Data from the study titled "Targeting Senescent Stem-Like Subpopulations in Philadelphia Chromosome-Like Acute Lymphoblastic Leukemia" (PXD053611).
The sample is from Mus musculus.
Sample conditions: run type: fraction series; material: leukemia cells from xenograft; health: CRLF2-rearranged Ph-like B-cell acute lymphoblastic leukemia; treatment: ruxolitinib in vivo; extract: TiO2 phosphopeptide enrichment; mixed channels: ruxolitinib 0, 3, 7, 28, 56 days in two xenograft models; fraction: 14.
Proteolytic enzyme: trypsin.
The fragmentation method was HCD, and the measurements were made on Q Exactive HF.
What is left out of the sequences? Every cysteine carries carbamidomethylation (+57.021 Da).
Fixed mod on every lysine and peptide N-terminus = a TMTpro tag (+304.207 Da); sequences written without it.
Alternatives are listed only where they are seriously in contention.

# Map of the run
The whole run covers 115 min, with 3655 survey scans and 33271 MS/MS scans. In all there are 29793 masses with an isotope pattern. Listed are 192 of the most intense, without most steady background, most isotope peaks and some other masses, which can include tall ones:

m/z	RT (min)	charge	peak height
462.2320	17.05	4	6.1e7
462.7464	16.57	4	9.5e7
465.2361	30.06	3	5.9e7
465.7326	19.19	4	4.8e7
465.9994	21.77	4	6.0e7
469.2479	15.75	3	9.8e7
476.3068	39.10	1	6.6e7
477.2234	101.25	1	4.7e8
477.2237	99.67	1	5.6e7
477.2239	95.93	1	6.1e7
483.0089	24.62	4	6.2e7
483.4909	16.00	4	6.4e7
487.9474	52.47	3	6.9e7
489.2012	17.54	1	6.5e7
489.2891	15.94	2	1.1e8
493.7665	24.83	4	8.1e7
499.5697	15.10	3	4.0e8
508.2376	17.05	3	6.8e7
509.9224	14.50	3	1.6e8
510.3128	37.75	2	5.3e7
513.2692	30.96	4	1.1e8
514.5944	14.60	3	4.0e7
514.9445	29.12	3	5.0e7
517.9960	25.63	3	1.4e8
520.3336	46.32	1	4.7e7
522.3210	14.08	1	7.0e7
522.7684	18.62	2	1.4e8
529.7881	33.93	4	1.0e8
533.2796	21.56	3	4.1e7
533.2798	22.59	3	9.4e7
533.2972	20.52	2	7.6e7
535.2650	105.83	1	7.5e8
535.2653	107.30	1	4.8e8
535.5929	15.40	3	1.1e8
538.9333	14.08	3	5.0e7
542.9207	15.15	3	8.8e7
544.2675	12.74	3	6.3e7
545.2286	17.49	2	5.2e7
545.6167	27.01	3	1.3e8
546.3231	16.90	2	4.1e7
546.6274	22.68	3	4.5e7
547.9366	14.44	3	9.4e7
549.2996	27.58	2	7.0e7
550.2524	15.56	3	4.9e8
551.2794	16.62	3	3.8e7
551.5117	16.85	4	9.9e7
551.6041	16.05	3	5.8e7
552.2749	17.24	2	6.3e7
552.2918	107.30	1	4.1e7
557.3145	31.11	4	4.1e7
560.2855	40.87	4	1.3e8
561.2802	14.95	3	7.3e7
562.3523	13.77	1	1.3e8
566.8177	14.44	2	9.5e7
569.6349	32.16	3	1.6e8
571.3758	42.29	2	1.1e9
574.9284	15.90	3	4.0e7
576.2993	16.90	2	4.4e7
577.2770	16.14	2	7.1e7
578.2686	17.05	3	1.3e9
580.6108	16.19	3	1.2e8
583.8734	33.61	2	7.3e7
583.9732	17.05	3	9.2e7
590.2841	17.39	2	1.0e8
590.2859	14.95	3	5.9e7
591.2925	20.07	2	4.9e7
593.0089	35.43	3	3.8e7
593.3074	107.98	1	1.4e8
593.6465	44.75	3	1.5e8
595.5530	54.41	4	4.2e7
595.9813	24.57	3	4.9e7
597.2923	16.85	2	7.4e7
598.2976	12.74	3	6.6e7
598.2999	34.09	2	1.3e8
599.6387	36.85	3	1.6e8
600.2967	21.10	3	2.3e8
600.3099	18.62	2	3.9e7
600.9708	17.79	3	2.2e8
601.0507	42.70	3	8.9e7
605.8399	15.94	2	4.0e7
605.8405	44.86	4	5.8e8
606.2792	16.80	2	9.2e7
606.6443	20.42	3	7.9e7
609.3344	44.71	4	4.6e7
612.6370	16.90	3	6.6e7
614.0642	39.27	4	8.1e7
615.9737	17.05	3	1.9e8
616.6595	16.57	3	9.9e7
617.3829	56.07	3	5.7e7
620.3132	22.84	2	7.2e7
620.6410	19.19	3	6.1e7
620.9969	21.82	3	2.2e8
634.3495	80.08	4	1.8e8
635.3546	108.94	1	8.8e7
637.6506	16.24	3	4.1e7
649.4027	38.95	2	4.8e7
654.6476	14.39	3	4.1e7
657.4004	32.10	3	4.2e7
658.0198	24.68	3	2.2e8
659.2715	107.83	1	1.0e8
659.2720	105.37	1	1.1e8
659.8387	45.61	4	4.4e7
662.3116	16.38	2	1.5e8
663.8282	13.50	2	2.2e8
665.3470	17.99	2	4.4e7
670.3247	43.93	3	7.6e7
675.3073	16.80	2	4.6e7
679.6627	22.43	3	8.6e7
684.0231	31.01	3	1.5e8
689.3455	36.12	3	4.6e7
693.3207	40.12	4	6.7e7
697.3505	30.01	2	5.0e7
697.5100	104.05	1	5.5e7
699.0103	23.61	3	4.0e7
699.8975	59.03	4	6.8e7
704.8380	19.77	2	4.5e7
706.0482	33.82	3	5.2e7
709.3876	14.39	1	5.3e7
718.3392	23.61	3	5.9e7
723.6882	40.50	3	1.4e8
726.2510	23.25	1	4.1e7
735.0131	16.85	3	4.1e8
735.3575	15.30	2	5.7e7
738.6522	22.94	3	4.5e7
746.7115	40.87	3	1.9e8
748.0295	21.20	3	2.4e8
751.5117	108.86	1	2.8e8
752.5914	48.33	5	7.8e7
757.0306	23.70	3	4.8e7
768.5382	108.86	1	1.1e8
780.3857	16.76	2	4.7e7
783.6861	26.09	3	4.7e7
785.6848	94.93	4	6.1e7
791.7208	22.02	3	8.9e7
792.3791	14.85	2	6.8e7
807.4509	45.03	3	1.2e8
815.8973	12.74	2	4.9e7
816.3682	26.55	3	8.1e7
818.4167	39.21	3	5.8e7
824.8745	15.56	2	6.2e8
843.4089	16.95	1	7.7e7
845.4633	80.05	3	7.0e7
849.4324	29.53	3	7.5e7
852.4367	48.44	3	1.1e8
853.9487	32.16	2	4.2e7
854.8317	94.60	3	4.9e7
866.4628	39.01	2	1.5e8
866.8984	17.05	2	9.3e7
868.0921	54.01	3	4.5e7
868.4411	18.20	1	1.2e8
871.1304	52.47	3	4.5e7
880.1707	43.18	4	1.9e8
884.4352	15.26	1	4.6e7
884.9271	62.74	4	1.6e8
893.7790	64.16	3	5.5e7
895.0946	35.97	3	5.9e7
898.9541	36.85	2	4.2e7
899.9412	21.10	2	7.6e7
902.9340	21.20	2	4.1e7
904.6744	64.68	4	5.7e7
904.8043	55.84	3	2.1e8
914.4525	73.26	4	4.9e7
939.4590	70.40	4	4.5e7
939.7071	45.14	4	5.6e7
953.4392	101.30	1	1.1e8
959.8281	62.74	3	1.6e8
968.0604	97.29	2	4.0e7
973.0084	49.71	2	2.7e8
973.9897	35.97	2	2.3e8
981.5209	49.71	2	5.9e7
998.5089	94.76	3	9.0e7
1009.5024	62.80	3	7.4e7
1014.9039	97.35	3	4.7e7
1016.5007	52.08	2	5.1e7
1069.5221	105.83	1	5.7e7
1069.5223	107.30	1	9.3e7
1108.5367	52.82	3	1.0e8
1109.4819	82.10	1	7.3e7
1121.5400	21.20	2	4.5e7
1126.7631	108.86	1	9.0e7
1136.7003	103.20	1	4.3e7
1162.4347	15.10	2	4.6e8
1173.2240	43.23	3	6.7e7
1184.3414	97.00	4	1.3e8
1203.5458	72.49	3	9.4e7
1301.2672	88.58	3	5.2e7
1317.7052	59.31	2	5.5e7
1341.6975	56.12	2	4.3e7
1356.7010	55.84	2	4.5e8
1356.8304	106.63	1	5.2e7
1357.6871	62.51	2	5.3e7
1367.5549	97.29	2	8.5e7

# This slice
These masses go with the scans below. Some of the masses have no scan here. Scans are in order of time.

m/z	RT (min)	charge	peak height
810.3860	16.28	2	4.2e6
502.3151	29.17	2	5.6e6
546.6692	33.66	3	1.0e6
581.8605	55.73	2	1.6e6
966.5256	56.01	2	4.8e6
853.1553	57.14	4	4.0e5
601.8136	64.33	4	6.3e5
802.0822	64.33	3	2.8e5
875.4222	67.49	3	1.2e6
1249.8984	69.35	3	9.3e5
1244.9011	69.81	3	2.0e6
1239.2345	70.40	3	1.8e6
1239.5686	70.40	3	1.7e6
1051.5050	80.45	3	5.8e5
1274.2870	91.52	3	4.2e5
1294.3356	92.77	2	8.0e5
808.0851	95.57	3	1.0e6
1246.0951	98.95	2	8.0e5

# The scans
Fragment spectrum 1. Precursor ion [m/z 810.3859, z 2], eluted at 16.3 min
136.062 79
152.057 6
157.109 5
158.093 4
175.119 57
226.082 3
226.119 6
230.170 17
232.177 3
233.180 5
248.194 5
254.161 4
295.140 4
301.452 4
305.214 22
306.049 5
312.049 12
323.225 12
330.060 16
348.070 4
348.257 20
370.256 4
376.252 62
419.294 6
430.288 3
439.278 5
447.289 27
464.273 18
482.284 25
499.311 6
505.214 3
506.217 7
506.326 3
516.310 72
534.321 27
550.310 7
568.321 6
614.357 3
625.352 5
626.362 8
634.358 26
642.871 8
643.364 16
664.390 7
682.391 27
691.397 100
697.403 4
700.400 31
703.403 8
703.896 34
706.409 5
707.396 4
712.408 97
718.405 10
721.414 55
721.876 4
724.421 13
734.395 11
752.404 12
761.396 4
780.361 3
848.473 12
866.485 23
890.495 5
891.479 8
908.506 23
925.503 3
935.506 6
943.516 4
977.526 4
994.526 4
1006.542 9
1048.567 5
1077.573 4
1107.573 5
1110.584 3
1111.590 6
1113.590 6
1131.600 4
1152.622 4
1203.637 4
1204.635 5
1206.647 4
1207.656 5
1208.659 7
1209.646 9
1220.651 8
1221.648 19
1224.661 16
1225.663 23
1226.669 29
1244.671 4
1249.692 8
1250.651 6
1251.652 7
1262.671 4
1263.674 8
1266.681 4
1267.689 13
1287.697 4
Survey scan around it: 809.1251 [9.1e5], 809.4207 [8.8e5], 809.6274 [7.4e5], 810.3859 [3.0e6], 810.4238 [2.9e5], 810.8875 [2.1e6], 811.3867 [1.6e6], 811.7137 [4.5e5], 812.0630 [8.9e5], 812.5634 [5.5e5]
Peaks accounted for:
ion	m/z
y1-H2O+	157.109
y1-NH3+	158.093
y1+	175.119
intact tag	305.214
a1+	348.257
b1+	376.252
a2+	419.294
y3+	430.288
b2+	447.289
y4-H3PO4+	499.311
b3-H3PO4+	516.310
b5-H3PO4+	700.400
y6-H3PO4+	724.421
parent-H3PO4++	761.396
b5-H2O+	780.361
y8-H3PO4+	908.506
b7-H3PO4+	925.503
Likeliest peptide: AAS(ph)PSPQS(ph)VRR
Match confidence: 60%
Other candidates: AASPS(ph)PQS(ph)VRR [35%]
These differ only in where the modification sits.

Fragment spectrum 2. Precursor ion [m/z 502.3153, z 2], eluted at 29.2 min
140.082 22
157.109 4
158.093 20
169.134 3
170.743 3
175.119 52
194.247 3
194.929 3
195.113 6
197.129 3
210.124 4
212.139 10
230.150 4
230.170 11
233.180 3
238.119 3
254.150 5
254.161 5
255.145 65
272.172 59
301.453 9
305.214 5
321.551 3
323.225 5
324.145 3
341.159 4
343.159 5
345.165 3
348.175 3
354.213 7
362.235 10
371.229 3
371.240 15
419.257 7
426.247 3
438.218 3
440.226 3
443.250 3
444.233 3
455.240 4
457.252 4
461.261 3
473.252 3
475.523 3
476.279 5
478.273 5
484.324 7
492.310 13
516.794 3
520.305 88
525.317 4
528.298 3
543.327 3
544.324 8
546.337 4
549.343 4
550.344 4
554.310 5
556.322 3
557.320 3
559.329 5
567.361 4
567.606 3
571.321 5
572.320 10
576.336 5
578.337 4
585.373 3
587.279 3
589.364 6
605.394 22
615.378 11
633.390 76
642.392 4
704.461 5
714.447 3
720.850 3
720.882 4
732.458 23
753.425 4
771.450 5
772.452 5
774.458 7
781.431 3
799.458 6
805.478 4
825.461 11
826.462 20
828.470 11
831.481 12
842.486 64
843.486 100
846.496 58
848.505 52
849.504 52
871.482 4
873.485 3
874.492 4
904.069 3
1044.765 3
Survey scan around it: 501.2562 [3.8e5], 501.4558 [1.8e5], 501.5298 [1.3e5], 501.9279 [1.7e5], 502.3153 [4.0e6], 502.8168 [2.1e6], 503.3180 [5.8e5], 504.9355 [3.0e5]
Peaks accounted for:
ion	m/z
y1-H2O+	157.109
y1-NH3+	158.093
y1+	175.119
y2-H2O+	254.161
y2-NH3+	255.145
y2+	272.172
intact tag	305.214
y3-NH3+	354.213
b1+	362.235
int GTIV	371.229
y3+	371.240
b2+	419.257
y4+	484.324
a3+	492.310
b3+	520.305
y5-H2O+	567.361
y5+	585.373
a4+	605.394
b4-H2O+	615.378
b4+	633.390
y6+	642.392
a5+	704.461
b5-H2O+	714.447
b5+	732.458
Likeliest peptide: GGTIVPR
Match confidence: 99%

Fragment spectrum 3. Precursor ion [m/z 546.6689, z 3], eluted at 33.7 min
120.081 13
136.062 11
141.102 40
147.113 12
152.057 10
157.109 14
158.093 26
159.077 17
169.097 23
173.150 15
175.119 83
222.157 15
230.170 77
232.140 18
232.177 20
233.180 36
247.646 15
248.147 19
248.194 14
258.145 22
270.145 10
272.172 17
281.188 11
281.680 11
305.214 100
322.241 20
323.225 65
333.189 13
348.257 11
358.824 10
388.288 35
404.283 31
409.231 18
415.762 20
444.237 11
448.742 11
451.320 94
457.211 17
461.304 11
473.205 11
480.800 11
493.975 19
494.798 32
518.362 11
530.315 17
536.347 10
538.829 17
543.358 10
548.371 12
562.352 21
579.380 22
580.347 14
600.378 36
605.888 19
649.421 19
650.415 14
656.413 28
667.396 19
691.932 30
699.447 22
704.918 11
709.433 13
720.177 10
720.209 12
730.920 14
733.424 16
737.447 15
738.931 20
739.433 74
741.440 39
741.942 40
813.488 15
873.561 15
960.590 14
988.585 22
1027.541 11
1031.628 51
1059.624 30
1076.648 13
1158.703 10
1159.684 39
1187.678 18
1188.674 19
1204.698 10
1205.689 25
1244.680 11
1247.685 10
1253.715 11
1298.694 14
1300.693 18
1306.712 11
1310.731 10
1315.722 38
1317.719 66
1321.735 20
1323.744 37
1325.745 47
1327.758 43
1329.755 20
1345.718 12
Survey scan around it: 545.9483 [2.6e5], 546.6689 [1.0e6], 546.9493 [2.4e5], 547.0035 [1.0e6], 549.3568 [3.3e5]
Peaks accounted for:
ion	m/z
y2-NH3++	281.680
intact tag	305.214
b1+	404.283
b5++	415.762
y1+	451.320
b7++	494.798
b8++	530.315
b2-NH3+	543.358
y2-NH3+	562.352
y2+	579.380
b3-NH3+	600.378
y3+	650.415
b4-NH3+	699.447
y4+	737.447
b5-NH3+	813.488
a7+	960.590
b7+	988.585
a8+	1031.628
b8+	1059.624
a9+	1159.684
b9+	1187.678
b9+ isotope	1188.674
Likeliest peptide: VRGVNASAQK
Match confidence: 70%

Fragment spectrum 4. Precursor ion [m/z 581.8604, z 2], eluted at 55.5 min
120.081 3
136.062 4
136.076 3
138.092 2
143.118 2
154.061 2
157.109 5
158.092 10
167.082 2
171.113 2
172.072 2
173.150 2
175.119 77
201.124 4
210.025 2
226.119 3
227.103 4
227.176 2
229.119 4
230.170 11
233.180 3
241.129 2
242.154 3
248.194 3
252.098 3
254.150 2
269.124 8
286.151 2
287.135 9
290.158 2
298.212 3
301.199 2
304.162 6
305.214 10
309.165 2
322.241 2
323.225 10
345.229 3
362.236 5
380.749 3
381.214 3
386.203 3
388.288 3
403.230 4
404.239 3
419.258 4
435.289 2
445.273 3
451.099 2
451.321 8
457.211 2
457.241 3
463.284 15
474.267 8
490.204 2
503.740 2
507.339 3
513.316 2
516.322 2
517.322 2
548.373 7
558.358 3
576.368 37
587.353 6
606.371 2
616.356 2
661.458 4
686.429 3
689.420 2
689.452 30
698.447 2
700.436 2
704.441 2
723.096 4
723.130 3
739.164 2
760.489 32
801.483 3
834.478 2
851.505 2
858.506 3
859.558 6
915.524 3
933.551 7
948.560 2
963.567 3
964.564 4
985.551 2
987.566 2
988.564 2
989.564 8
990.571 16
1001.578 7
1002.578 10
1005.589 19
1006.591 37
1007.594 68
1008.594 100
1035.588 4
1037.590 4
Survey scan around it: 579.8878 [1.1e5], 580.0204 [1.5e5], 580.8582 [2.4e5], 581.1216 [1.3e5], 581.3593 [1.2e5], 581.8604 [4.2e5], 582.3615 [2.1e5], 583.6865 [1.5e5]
Peaks accounted for:
ion	m/z
y1-H2O+	157.109
y1-NH3+	158.092
y1+	175.119
y2-H2O+	286.151
y2-NH3+	287.135
int LLA	298.212
y2+	304.162
intact tag	305.214
b1+	362.236
y3-NH3+	386.203
y3+	403.230
a2+	435.289
b2-H2O+	445.273
y4-NH3+	457.241
b2+	463.284
y4+	474.267
a3+	548.373
b3-H2O+	558.358
b3+	576.368
y5+	587.353
a4+	661.458
b4+	689.452
y6+	700.436
b5+	760.489
y7+	801.483
b6+	859.558
Likeliest peptide: GTLLAVER
Match confidence: 99%

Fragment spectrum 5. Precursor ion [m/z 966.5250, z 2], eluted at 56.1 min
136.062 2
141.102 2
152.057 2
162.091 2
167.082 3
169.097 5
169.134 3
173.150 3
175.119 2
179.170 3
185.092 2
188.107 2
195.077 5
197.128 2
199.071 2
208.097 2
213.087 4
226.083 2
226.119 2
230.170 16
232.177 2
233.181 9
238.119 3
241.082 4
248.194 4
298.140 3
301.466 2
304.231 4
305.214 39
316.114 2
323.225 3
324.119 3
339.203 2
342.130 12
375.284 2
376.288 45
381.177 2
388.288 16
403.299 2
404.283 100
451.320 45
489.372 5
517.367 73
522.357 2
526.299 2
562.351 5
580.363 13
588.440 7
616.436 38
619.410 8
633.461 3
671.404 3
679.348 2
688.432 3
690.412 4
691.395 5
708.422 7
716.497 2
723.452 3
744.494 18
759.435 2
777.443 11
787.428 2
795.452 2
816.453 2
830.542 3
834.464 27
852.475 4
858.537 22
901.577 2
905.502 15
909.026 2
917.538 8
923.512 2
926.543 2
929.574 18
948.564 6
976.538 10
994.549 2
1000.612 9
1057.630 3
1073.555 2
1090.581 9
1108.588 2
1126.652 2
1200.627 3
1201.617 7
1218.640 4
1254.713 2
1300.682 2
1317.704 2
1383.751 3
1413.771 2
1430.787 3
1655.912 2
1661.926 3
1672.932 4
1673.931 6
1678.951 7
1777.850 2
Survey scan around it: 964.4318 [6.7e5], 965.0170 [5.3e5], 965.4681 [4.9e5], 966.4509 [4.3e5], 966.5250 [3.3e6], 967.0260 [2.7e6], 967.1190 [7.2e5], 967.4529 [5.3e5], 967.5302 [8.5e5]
Peaks accounted for:
ion	m/z
intact tag	305.214
a1+	376.288
b1+	404.283
y1+	451.320
a2+	489.372
b2+	517.367
y2-H2O+	562.351
y2+	580.363
a3+	588.440
b3+	616.436
y3-H2O+	690.412
y3-NH3+	691.395
y3+	708.422
a4+	716.497
b4+	744.494
y4-H3PO4+	777.443
a5+	830.542
y5-H3PO4+	834.464
b5+	858.537
a6+	901.577
y6-H3PO4+	905.502
parent-H3PO4++	917.538
b6+	929.574
y7-H3PO4+	976.538
b7+	1000.612
b8+	1057.630
y8-H3PO4+	1090.581
b9-H3PO4+	1126.652
y9-H3PO4+	1218.640
b10-H3PO4+	1254.713
y10-H3PO4+	1317.704
b11-H3PO4+	1383.751
y11-H3PO4+	1430.787
Likeliest peptide: VLVQNAAGS(ph)QEK
Match confidence: 99%

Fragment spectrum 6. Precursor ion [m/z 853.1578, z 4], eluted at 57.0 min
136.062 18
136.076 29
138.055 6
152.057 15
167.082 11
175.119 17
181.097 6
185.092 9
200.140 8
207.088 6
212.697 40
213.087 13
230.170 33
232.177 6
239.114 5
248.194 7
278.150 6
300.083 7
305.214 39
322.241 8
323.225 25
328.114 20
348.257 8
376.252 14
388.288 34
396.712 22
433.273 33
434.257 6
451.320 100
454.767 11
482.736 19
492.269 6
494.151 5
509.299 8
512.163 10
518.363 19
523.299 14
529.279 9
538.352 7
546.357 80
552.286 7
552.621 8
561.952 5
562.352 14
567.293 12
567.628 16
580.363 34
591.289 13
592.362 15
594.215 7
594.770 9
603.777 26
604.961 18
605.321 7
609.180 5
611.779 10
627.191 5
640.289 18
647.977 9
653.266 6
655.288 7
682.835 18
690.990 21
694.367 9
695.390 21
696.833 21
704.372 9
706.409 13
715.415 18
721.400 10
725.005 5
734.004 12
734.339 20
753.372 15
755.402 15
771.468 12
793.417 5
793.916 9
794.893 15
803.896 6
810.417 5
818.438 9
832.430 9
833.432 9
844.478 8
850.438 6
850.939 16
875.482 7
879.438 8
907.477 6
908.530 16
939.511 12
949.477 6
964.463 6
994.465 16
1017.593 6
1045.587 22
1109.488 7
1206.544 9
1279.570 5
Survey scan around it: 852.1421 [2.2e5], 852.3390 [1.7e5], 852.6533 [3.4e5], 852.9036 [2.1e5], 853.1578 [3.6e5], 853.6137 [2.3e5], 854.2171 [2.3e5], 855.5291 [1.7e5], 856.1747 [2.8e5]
Peaks accounted for:
ion	m/z
immonium Y	136.076
intact tag	305.214
int PDD	328.114
a1+	348.257
b1+	376.252
b2+	433.273
y1+	451.320
b6++	454.767
a3+	518.363
b7++	523.299
b12+++	529.279
b3+	546.357
y2-H2O+	562.352
b13+++	567.293
b13+++ isotope	567.628
y2+	580.363
y8-H3PO4++	603.777
int PPM(ox)AQN	655.288
y3+	695.390
b5+	771.468
b12++	793.417
b12++ isotope	793.916
y4+	810.417
b13++	850.438
b13++ isotope	850.939
y5-H3PO4+	879.438
b6+	908.530
y6-H3PO4+	994.465
a7+	1017.593
b7+	1045.587
y7-H3PO4+	1109.488
y8-H3PO4+	1206.544
Likeliest peptide: AGIPQHHPPM(ox)AQNLQYPDDS(ph)DDEK via the M+2 peak
Match confidence: 95%

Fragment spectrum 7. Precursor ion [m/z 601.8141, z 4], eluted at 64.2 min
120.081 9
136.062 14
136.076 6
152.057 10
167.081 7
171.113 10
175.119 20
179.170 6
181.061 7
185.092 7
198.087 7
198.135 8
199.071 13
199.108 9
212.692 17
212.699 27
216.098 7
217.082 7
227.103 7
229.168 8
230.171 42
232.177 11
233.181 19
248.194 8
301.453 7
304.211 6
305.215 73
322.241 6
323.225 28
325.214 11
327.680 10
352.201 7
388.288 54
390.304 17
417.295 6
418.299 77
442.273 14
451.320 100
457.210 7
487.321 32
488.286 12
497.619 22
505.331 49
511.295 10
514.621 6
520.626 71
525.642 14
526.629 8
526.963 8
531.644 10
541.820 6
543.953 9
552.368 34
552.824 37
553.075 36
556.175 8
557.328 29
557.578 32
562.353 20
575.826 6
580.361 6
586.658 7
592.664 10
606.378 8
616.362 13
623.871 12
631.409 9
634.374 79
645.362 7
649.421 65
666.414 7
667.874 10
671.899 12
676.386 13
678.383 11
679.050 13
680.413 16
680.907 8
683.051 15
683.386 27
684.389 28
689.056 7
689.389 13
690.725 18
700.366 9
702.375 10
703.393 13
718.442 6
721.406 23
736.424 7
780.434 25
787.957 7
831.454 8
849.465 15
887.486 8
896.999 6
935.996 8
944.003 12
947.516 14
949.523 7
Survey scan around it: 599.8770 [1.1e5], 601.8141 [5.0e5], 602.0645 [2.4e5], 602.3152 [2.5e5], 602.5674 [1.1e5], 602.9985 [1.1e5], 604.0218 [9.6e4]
Peaks accounted for:
ion	m/z
immonium F	120.081
intact tag	305.215
y3++	325.214
a1+	390.304
b1+	418.299
y1+	451.320
b2-H2O+	487.321
b2+	505.331
y2+	552.368
a3+	606.378
b3-H2O+	616.362
y3-H2O+	631.409
b3+	634.374
y3+	649.421
b9-H3PO4++	667.874
b4-H2O+	703.393
y4-H3PO4+	718.442
b4+	721.406
b5-H2O+	831.454
b5+	849.465
Likeliest peptide: LSESQLS(ph)FRRS(ph)PTK
Match confidence: 98%

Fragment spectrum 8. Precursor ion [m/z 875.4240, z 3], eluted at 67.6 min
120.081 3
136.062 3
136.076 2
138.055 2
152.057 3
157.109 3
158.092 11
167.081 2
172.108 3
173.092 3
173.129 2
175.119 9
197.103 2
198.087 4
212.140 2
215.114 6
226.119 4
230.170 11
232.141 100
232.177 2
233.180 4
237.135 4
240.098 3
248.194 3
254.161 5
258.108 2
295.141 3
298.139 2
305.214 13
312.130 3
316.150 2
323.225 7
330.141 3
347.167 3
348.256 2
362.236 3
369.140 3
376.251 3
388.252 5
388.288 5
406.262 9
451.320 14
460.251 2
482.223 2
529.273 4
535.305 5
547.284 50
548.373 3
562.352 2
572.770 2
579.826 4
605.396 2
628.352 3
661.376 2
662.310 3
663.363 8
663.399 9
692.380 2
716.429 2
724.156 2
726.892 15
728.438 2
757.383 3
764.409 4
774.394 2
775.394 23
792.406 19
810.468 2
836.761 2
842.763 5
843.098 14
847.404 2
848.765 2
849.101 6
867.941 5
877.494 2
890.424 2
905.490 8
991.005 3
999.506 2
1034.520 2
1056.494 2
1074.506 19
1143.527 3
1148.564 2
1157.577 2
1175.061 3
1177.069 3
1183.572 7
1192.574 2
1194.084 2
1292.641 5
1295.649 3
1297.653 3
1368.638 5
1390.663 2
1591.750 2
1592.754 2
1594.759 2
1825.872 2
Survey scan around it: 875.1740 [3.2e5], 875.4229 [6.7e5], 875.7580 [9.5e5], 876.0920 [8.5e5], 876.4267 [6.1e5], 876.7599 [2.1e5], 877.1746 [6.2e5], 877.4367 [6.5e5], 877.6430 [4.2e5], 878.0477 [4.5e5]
Peaks accounted for:
ion	m/z
y1-H2O+	157.109
y1-NH3+	158.092
y1+	175.119
y2-NH3+	215.114
int PQ	226.119
y2+	232.141
int EQ-H2O	240.098
int PR	254.161
int EQ	258.108
int SDL-H2O	298.139
intact tag	305.214
int SDL	316.150
y3-NH3+	330.141
y3+	347.167
b1+	406.262
y4+	460.251
y5-H2O+	529.273
b2+	535.305
y5+	547.284
b7++	579.826
b8++	628.352
y6+	662.310
b3+	663.363
b9++	692.380
b10-H3PO4++	726.892
y7-H2O+	757.383
a4+	764.409
b4-H2O+	774.394
y7+	775.394
b4+	792.406
parent-H3PO4+++	842.763
parent-H3PO4+++ isotope	843.098
y16-H3PO4++	867.941
a5+	877.494
y8+	890.424
b5+	905.490
y10-H2O+	1056.494
y10+	1074.506
y11-H3PO4+	1143.527
y13-H3PO4+	1368.638
Likeliest peptide: TEQELPRPQS(ph)PSDLDSLDGR
Match confidence: 99%

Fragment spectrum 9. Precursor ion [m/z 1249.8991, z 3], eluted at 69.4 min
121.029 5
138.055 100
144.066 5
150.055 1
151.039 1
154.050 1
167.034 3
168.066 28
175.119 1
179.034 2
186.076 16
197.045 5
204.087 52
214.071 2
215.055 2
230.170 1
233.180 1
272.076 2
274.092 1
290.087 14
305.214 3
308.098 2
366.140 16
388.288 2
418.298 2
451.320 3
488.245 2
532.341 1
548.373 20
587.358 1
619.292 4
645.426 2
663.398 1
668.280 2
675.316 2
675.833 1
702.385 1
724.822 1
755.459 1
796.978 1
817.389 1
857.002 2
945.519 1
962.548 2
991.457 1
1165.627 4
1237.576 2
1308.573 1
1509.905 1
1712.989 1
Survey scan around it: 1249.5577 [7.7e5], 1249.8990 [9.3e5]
Peaks accounted for:
ion	m/z
oxonium HexNAc fragment	138.055
oxonium HexNAc fragment	144.066
oxonium HexNAc-2H2O	168.066
oxonium HexNAc-H2O	186.076
oxonium HexNAc	204.087
oxonium NeuGc-H2O	290.087
intact tag	305.214
oxonium NeuGc	308.098
oxonium HexHexNAc	366.140
b1+	418.298
y1+	451.320
b2+	532.341
y2+	548.373
b3+	645.426
y3+	663.398
Y0++	755.459
Y1++	857.002
b6-NH3+	945.519
b6+	962.548
Y0+	1509.905
Y1+	1712.989
Likeliest peptide: LN(HexNAc4Hex5NeuGc2)LTTDPK via the M+1 peak
Match confidence: 90%

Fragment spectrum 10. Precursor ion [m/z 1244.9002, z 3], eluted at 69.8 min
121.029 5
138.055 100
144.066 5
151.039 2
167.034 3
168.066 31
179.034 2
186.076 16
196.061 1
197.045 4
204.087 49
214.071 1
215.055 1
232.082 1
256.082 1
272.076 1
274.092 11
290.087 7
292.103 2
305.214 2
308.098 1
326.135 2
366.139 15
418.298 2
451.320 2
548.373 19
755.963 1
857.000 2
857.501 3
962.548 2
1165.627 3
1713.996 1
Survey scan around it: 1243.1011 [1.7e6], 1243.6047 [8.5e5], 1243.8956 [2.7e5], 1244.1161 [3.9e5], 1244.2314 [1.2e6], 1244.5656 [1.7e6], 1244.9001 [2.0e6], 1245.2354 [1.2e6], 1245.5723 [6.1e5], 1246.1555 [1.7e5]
Peaks accounted for: -
Likeliest peptide: no peptide assigned

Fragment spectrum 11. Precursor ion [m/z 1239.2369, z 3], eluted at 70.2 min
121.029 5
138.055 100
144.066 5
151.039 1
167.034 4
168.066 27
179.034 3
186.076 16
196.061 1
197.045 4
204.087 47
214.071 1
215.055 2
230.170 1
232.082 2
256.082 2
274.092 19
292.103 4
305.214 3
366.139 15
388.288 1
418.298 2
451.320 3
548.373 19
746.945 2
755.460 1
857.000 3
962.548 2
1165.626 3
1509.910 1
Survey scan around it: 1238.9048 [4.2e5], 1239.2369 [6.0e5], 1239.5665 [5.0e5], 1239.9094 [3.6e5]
Peaks accounted for:
ion	m/z
oxonium HexNAc fragment	138.055
oxonium HexNAc fragment	144.066
oxonium HexNAc-2H2O	168.066
oxonium HexNAc-H2O	186.076
oxonium HexNAc	204.087
oxonium NeuAc-H2O	274.092
oxonium NeuAc	292.103
intact tag	305.214
oxonium HexHexNAc	366.139
b1+	418.298
y1+	451.320
y2+	548.373
Y0++	755.460
Y1++	857.000
b6+	962.548
Y0+	1509.910
Likeliest peptide: LN(HexNAc4Hex5NeuAc2)LTTDPK via the M+1 peak
Match confidence: 90%

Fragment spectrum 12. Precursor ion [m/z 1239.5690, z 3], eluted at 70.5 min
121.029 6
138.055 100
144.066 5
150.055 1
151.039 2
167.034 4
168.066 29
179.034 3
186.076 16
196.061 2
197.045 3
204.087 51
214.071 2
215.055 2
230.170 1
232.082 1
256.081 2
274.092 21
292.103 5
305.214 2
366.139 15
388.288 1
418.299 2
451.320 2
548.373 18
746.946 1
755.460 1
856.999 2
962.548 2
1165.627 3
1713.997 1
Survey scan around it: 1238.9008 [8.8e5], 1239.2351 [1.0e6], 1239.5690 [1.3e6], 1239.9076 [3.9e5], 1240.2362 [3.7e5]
Peaks accounted for:
ion	m/z
oxonium HexNAc fragment	138.055
oxonium HexNAc fragment	144.066
oxonium HexNAc-2H2O	168.066
oxonium HexNAc-H2O	186.076
oxonium HexNAc	204.087
oxonium NeuAc-H2O	274.092
oxonium NeuAc	292.103
intact tag	305.214
oxonium HexHexNAc	366.139
b1+	418.299
y1+	451.320
y2+	548.373
Y0++	755.460
Y1++	856.999
b6+	962.548
Likeliest peptide: LN(HexNAc4Hex5NeuAc2)LTTDPK via the M+2 peak
Match confidence: 90%

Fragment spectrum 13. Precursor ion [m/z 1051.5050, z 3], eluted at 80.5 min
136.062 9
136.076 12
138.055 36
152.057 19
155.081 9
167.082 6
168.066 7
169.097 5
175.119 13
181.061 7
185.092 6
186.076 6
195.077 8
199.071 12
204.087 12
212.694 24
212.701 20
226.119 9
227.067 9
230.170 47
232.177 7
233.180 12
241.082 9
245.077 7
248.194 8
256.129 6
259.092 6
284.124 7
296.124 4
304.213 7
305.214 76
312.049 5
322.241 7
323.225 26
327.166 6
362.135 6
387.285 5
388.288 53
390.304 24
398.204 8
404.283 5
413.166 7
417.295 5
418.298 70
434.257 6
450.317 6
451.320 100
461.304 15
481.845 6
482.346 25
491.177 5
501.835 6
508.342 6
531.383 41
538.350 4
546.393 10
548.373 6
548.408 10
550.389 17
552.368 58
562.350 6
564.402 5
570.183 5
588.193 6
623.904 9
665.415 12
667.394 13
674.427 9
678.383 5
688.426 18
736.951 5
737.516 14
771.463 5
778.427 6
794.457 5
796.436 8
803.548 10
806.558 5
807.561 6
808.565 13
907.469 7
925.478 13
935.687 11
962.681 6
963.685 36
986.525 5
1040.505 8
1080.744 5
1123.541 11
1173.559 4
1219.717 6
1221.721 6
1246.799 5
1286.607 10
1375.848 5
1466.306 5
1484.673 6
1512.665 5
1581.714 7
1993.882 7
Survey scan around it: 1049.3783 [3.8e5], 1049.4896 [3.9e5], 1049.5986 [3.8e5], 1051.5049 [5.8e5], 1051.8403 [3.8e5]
Peaks accounted for:
ion	m/z
immonium Y	136.076
int PGE	284.124
intact tag	305.214
a1+	390.304
int PGEE	413.166
b1+	418.298
y1+	451.320
b3++	482.346
b2+	531.383
y2+	552.368
b6++	623.904
y3+	667.394
b7++	688.426
b8++	736.951
b9-H3PO4++	771.463
y4-H2O+	778.427
y4+	796.436
y5-H2O+	907.469
y5+	925.478
a3+	935.687
b3+	963.685
y6+	1040.505
y7-H3PO4+	1123.541
b6+	1246.799
y8-H3PO4+	1286.607
b7+	1375.848
Likeliest peptide: LLKPGEEPS(ph)EYT(ph)DEEDTK
Match confidence: 85%

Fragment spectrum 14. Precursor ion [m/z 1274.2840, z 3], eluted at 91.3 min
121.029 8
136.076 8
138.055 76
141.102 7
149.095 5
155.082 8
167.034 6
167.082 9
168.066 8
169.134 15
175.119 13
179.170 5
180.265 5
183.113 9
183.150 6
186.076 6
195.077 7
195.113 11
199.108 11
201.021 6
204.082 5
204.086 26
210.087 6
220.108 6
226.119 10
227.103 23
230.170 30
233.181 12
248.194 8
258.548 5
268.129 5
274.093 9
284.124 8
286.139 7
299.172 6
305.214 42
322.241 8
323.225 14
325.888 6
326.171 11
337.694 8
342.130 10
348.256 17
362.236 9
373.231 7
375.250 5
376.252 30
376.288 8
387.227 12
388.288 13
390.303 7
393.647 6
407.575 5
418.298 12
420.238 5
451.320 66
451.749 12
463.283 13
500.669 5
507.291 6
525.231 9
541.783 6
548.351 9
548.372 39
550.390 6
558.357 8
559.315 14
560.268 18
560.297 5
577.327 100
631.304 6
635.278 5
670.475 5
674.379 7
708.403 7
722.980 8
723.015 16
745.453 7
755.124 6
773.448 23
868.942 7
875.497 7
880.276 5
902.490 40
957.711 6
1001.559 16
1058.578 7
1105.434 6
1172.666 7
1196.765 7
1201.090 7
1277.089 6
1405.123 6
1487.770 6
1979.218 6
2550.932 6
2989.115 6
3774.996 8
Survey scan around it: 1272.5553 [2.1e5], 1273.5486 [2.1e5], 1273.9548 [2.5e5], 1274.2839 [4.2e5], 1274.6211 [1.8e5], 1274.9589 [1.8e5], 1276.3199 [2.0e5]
Peaks accounted for:
ion	m/z
int EVG-H2O	268.129
int EVG	286.139
int GIQ	299.172
intact tag	305.214
int PVE	326.171
int PED	342.130
a1+	348.256
b1+	376.252
y1+	451.320
b2+	463.283
y2+	548.372
b3-H2O+	559.315
b3-NH3+	560.297
b3+	577.327
b4+	674.379
y3+	708.403
a5+	745.453
b5+	773.448
b6+	902.490
b7+	1001.559
b8+	1058.578
Likeliest peptide: ASNPVEVGIQVT(ph)PEDDDCLSTSSRGICPK via the M+1 peak
Match confidence: 45%
Other candidates: ASNPVEVGIQVTPEDDDCLS(ph)TSSRGICPK via the M+1 peak [10%]; ASNPVEVGIQVTPEDDDCLSTS(ph)SRGICPK via the M+1 peak [10%]; ASNPVEVGIQVTPEDDDCLSTSS(ph)RGICPK via the M+1 peak [10%]
These differ only in where the modification sits.

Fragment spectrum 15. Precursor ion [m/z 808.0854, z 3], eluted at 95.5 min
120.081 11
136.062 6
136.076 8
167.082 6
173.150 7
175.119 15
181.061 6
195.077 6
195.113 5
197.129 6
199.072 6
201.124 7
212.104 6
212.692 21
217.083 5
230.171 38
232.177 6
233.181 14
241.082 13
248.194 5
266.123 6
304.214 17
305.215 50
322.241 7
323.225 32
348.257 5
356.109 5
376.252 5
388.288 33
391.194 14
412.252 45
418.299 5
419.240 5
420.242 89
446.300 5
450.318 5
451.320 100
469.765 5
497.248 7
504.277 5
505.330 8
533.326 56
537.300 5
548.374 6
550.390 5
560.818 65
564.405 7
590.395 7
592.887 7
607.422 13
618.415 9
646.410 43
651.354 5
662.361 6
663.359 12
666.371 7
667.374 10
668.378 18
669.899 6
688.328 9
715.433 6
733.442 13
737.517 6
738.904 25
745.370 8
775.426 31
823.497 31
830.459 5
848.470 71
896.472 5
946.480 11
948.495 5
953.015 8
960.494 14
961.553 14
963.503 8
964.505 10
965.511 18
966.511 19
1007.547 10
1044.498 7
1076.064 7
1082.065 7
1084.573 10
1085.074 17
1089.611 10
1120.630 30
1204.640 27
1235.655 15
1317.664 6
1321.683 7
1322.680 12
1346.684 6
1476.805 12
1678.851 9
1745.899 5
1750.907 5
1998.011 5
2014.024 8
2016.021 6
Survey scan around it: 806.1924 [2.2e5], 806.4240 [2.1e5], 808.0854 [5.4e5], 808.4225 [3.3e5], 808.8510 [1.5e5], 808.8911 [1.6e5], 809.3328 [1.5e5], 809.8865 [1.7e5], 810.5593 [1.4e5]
Peaks accounted for:
ion	m/z
int SE-H2O	199.072
int LS	201.124
int SE	217.083
y2++	304.214
intact tag	305.215
y4++	412.252
b1+	420.242
y1+	451.320
y5++	469.765
y6-H3PO4++	504.277
a2+	505.330
b2+	533.326
y7-H3PO4++	560.818
y2-NH3+	590.395
y2+	607.422
a3+	618.415
b3+	646.410
b4-H2O+	715.433
b4+	733.442
y10-H3PO4++	738.904
parent-H3PO4+++	775.426
y4+	823.497
b5-H2O+	830.459
b5+	848.470
y13-H3PO4++	896.472
y14-H3PO4++	953.015
b6+	961.553
y6-H3PO4+	1007.547
b7+	1089.611
y7-H3PO4+	1120.630
b8+	1204.640
y8-H3PO4+	1235.655
y10-H3PO4+	1476.805
y12-H3PO4+	1678.851
Likeliest peptide: DLLSDLQDIS(ph)DSERK
Match confidence: 99%

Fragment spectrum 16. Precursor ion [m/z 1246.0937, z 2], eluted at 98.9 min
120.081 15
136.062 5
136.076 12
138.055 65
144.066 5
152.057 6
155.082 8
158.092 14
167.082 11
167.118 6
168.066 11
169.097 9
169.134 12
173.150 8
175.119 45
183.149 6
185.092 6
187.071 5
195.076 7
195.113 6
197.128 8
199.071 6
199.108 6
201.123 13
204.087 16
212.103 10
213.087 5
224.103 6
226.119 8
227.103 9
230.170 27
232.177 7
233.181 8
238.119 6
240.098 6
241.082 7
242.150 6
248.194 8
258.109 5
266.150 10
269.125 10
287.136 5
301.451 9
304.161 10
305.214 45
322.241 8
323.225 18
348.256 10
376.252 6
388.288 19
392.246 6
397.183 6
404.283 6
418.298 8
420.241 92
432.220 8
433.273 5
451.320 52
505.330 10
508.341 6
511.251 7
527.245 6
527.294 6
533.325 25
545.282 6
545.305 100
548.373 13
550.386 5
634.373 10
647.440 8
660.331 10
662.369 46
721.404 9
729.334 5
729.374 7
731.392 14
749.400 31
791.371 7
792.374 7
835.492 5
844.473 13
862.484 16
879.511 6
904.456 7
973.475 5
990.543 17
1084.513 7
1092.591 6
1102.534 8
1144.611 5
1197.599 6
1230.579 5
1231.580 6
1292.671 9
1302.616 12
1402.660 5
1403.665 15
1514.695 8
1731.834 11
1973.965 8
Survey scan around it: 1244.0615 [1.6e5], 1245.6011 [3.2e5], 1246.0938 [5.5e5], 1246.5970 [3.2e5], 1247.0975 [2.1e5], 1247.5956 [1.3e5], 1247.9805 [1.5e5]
Peaks accounted for:
ion	m/z
y1-NH3+	158.092
y1+	175.119
int SL	201.123
int EQ-H2O	240.098
int LQ	242.150
int EQ	258.109
y2-NH3+	287.136
y2+	304.161
intact tag	305.214
a1+	392.246
b1+	420.241
y3+	432.220
a2+	505.330
y4-H2O+	527.294
b2+	533.325
y4+	545.305
a3+	634.373
y5+	660.331
b3+	662.369
a4+	721.404
b4-H2O+	731.392
b4+	749.400
y6+	791.371
y6+ isotope	792.374
b5-H2O+	844.473
b5+	862.484
y7+	904.456
y8-H3PO4+	973.475
b6+	990.543
b8-H2O+	1144.611
y10-H3PO4+	1230.579
y10-H3PO4+ isotope	1231.580
y12-H3PO4+	1402.660
y12-H3PO4+ isotope	1403.665
Likeliest peptide: DLESLQTAEQS(ph)LMDLQER via the M+1 peak
Match confidence: 70%
Other candidates: DLESLQT(ph)AEQSLMDLQER via the M+1 peak [25%]
These differ only in where the modification sits.

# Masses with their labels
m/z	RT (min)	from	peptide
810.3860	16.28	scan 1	AAS(ph)PSPQS(ph)VRR (site uncertain)
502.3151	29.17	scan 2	GGTIVPR
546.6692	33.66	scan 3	VRGVNASAQK (uncertain)
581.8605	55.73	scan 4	GTLLAVER
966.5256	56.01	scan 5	VLVQNAAGS(ph)QEK
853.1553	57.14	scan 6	AGIPQHHPPM(ox)AQNLQYPDDS(ph)DDEK via the M+2 peak
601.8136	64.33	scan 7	LSESQLS(ph)FRRS(ph)PTK
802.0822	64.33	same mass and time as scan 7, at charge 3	LSESQLS(ph)FRRS(ph)PTK
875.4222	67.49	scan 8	TEQELPRPQS(ph)PSDLDSLDGR
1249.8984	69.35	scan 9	LN(HexNAc4Hex5NeuGc2)LTTDPK via the M+1 peak
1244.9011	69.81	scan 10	no label
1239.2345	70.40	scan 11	LN(HexNAc4Hex5NeuAc2)LTTDPK via the M+1 peak
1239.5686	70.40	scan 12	LN(HexNAc4Hex5NeuAc2)LTTDPK via the M+2 peak
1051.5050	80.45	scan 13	LLKPGEEPS(ph)EYT(ph)DEEDTK
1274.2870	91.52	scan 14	ASNPVEVGIQVT(ph)PEDDDCLSTSSRGICPK via the M+1 peak (only a guess)
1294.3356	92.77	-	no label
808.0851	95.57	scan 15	DLLSDLQDIS(ph)DSERK
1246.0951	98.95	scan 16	DLESLQTAEQS(ph)LMDLQER via the M+1 peak (site uncertain)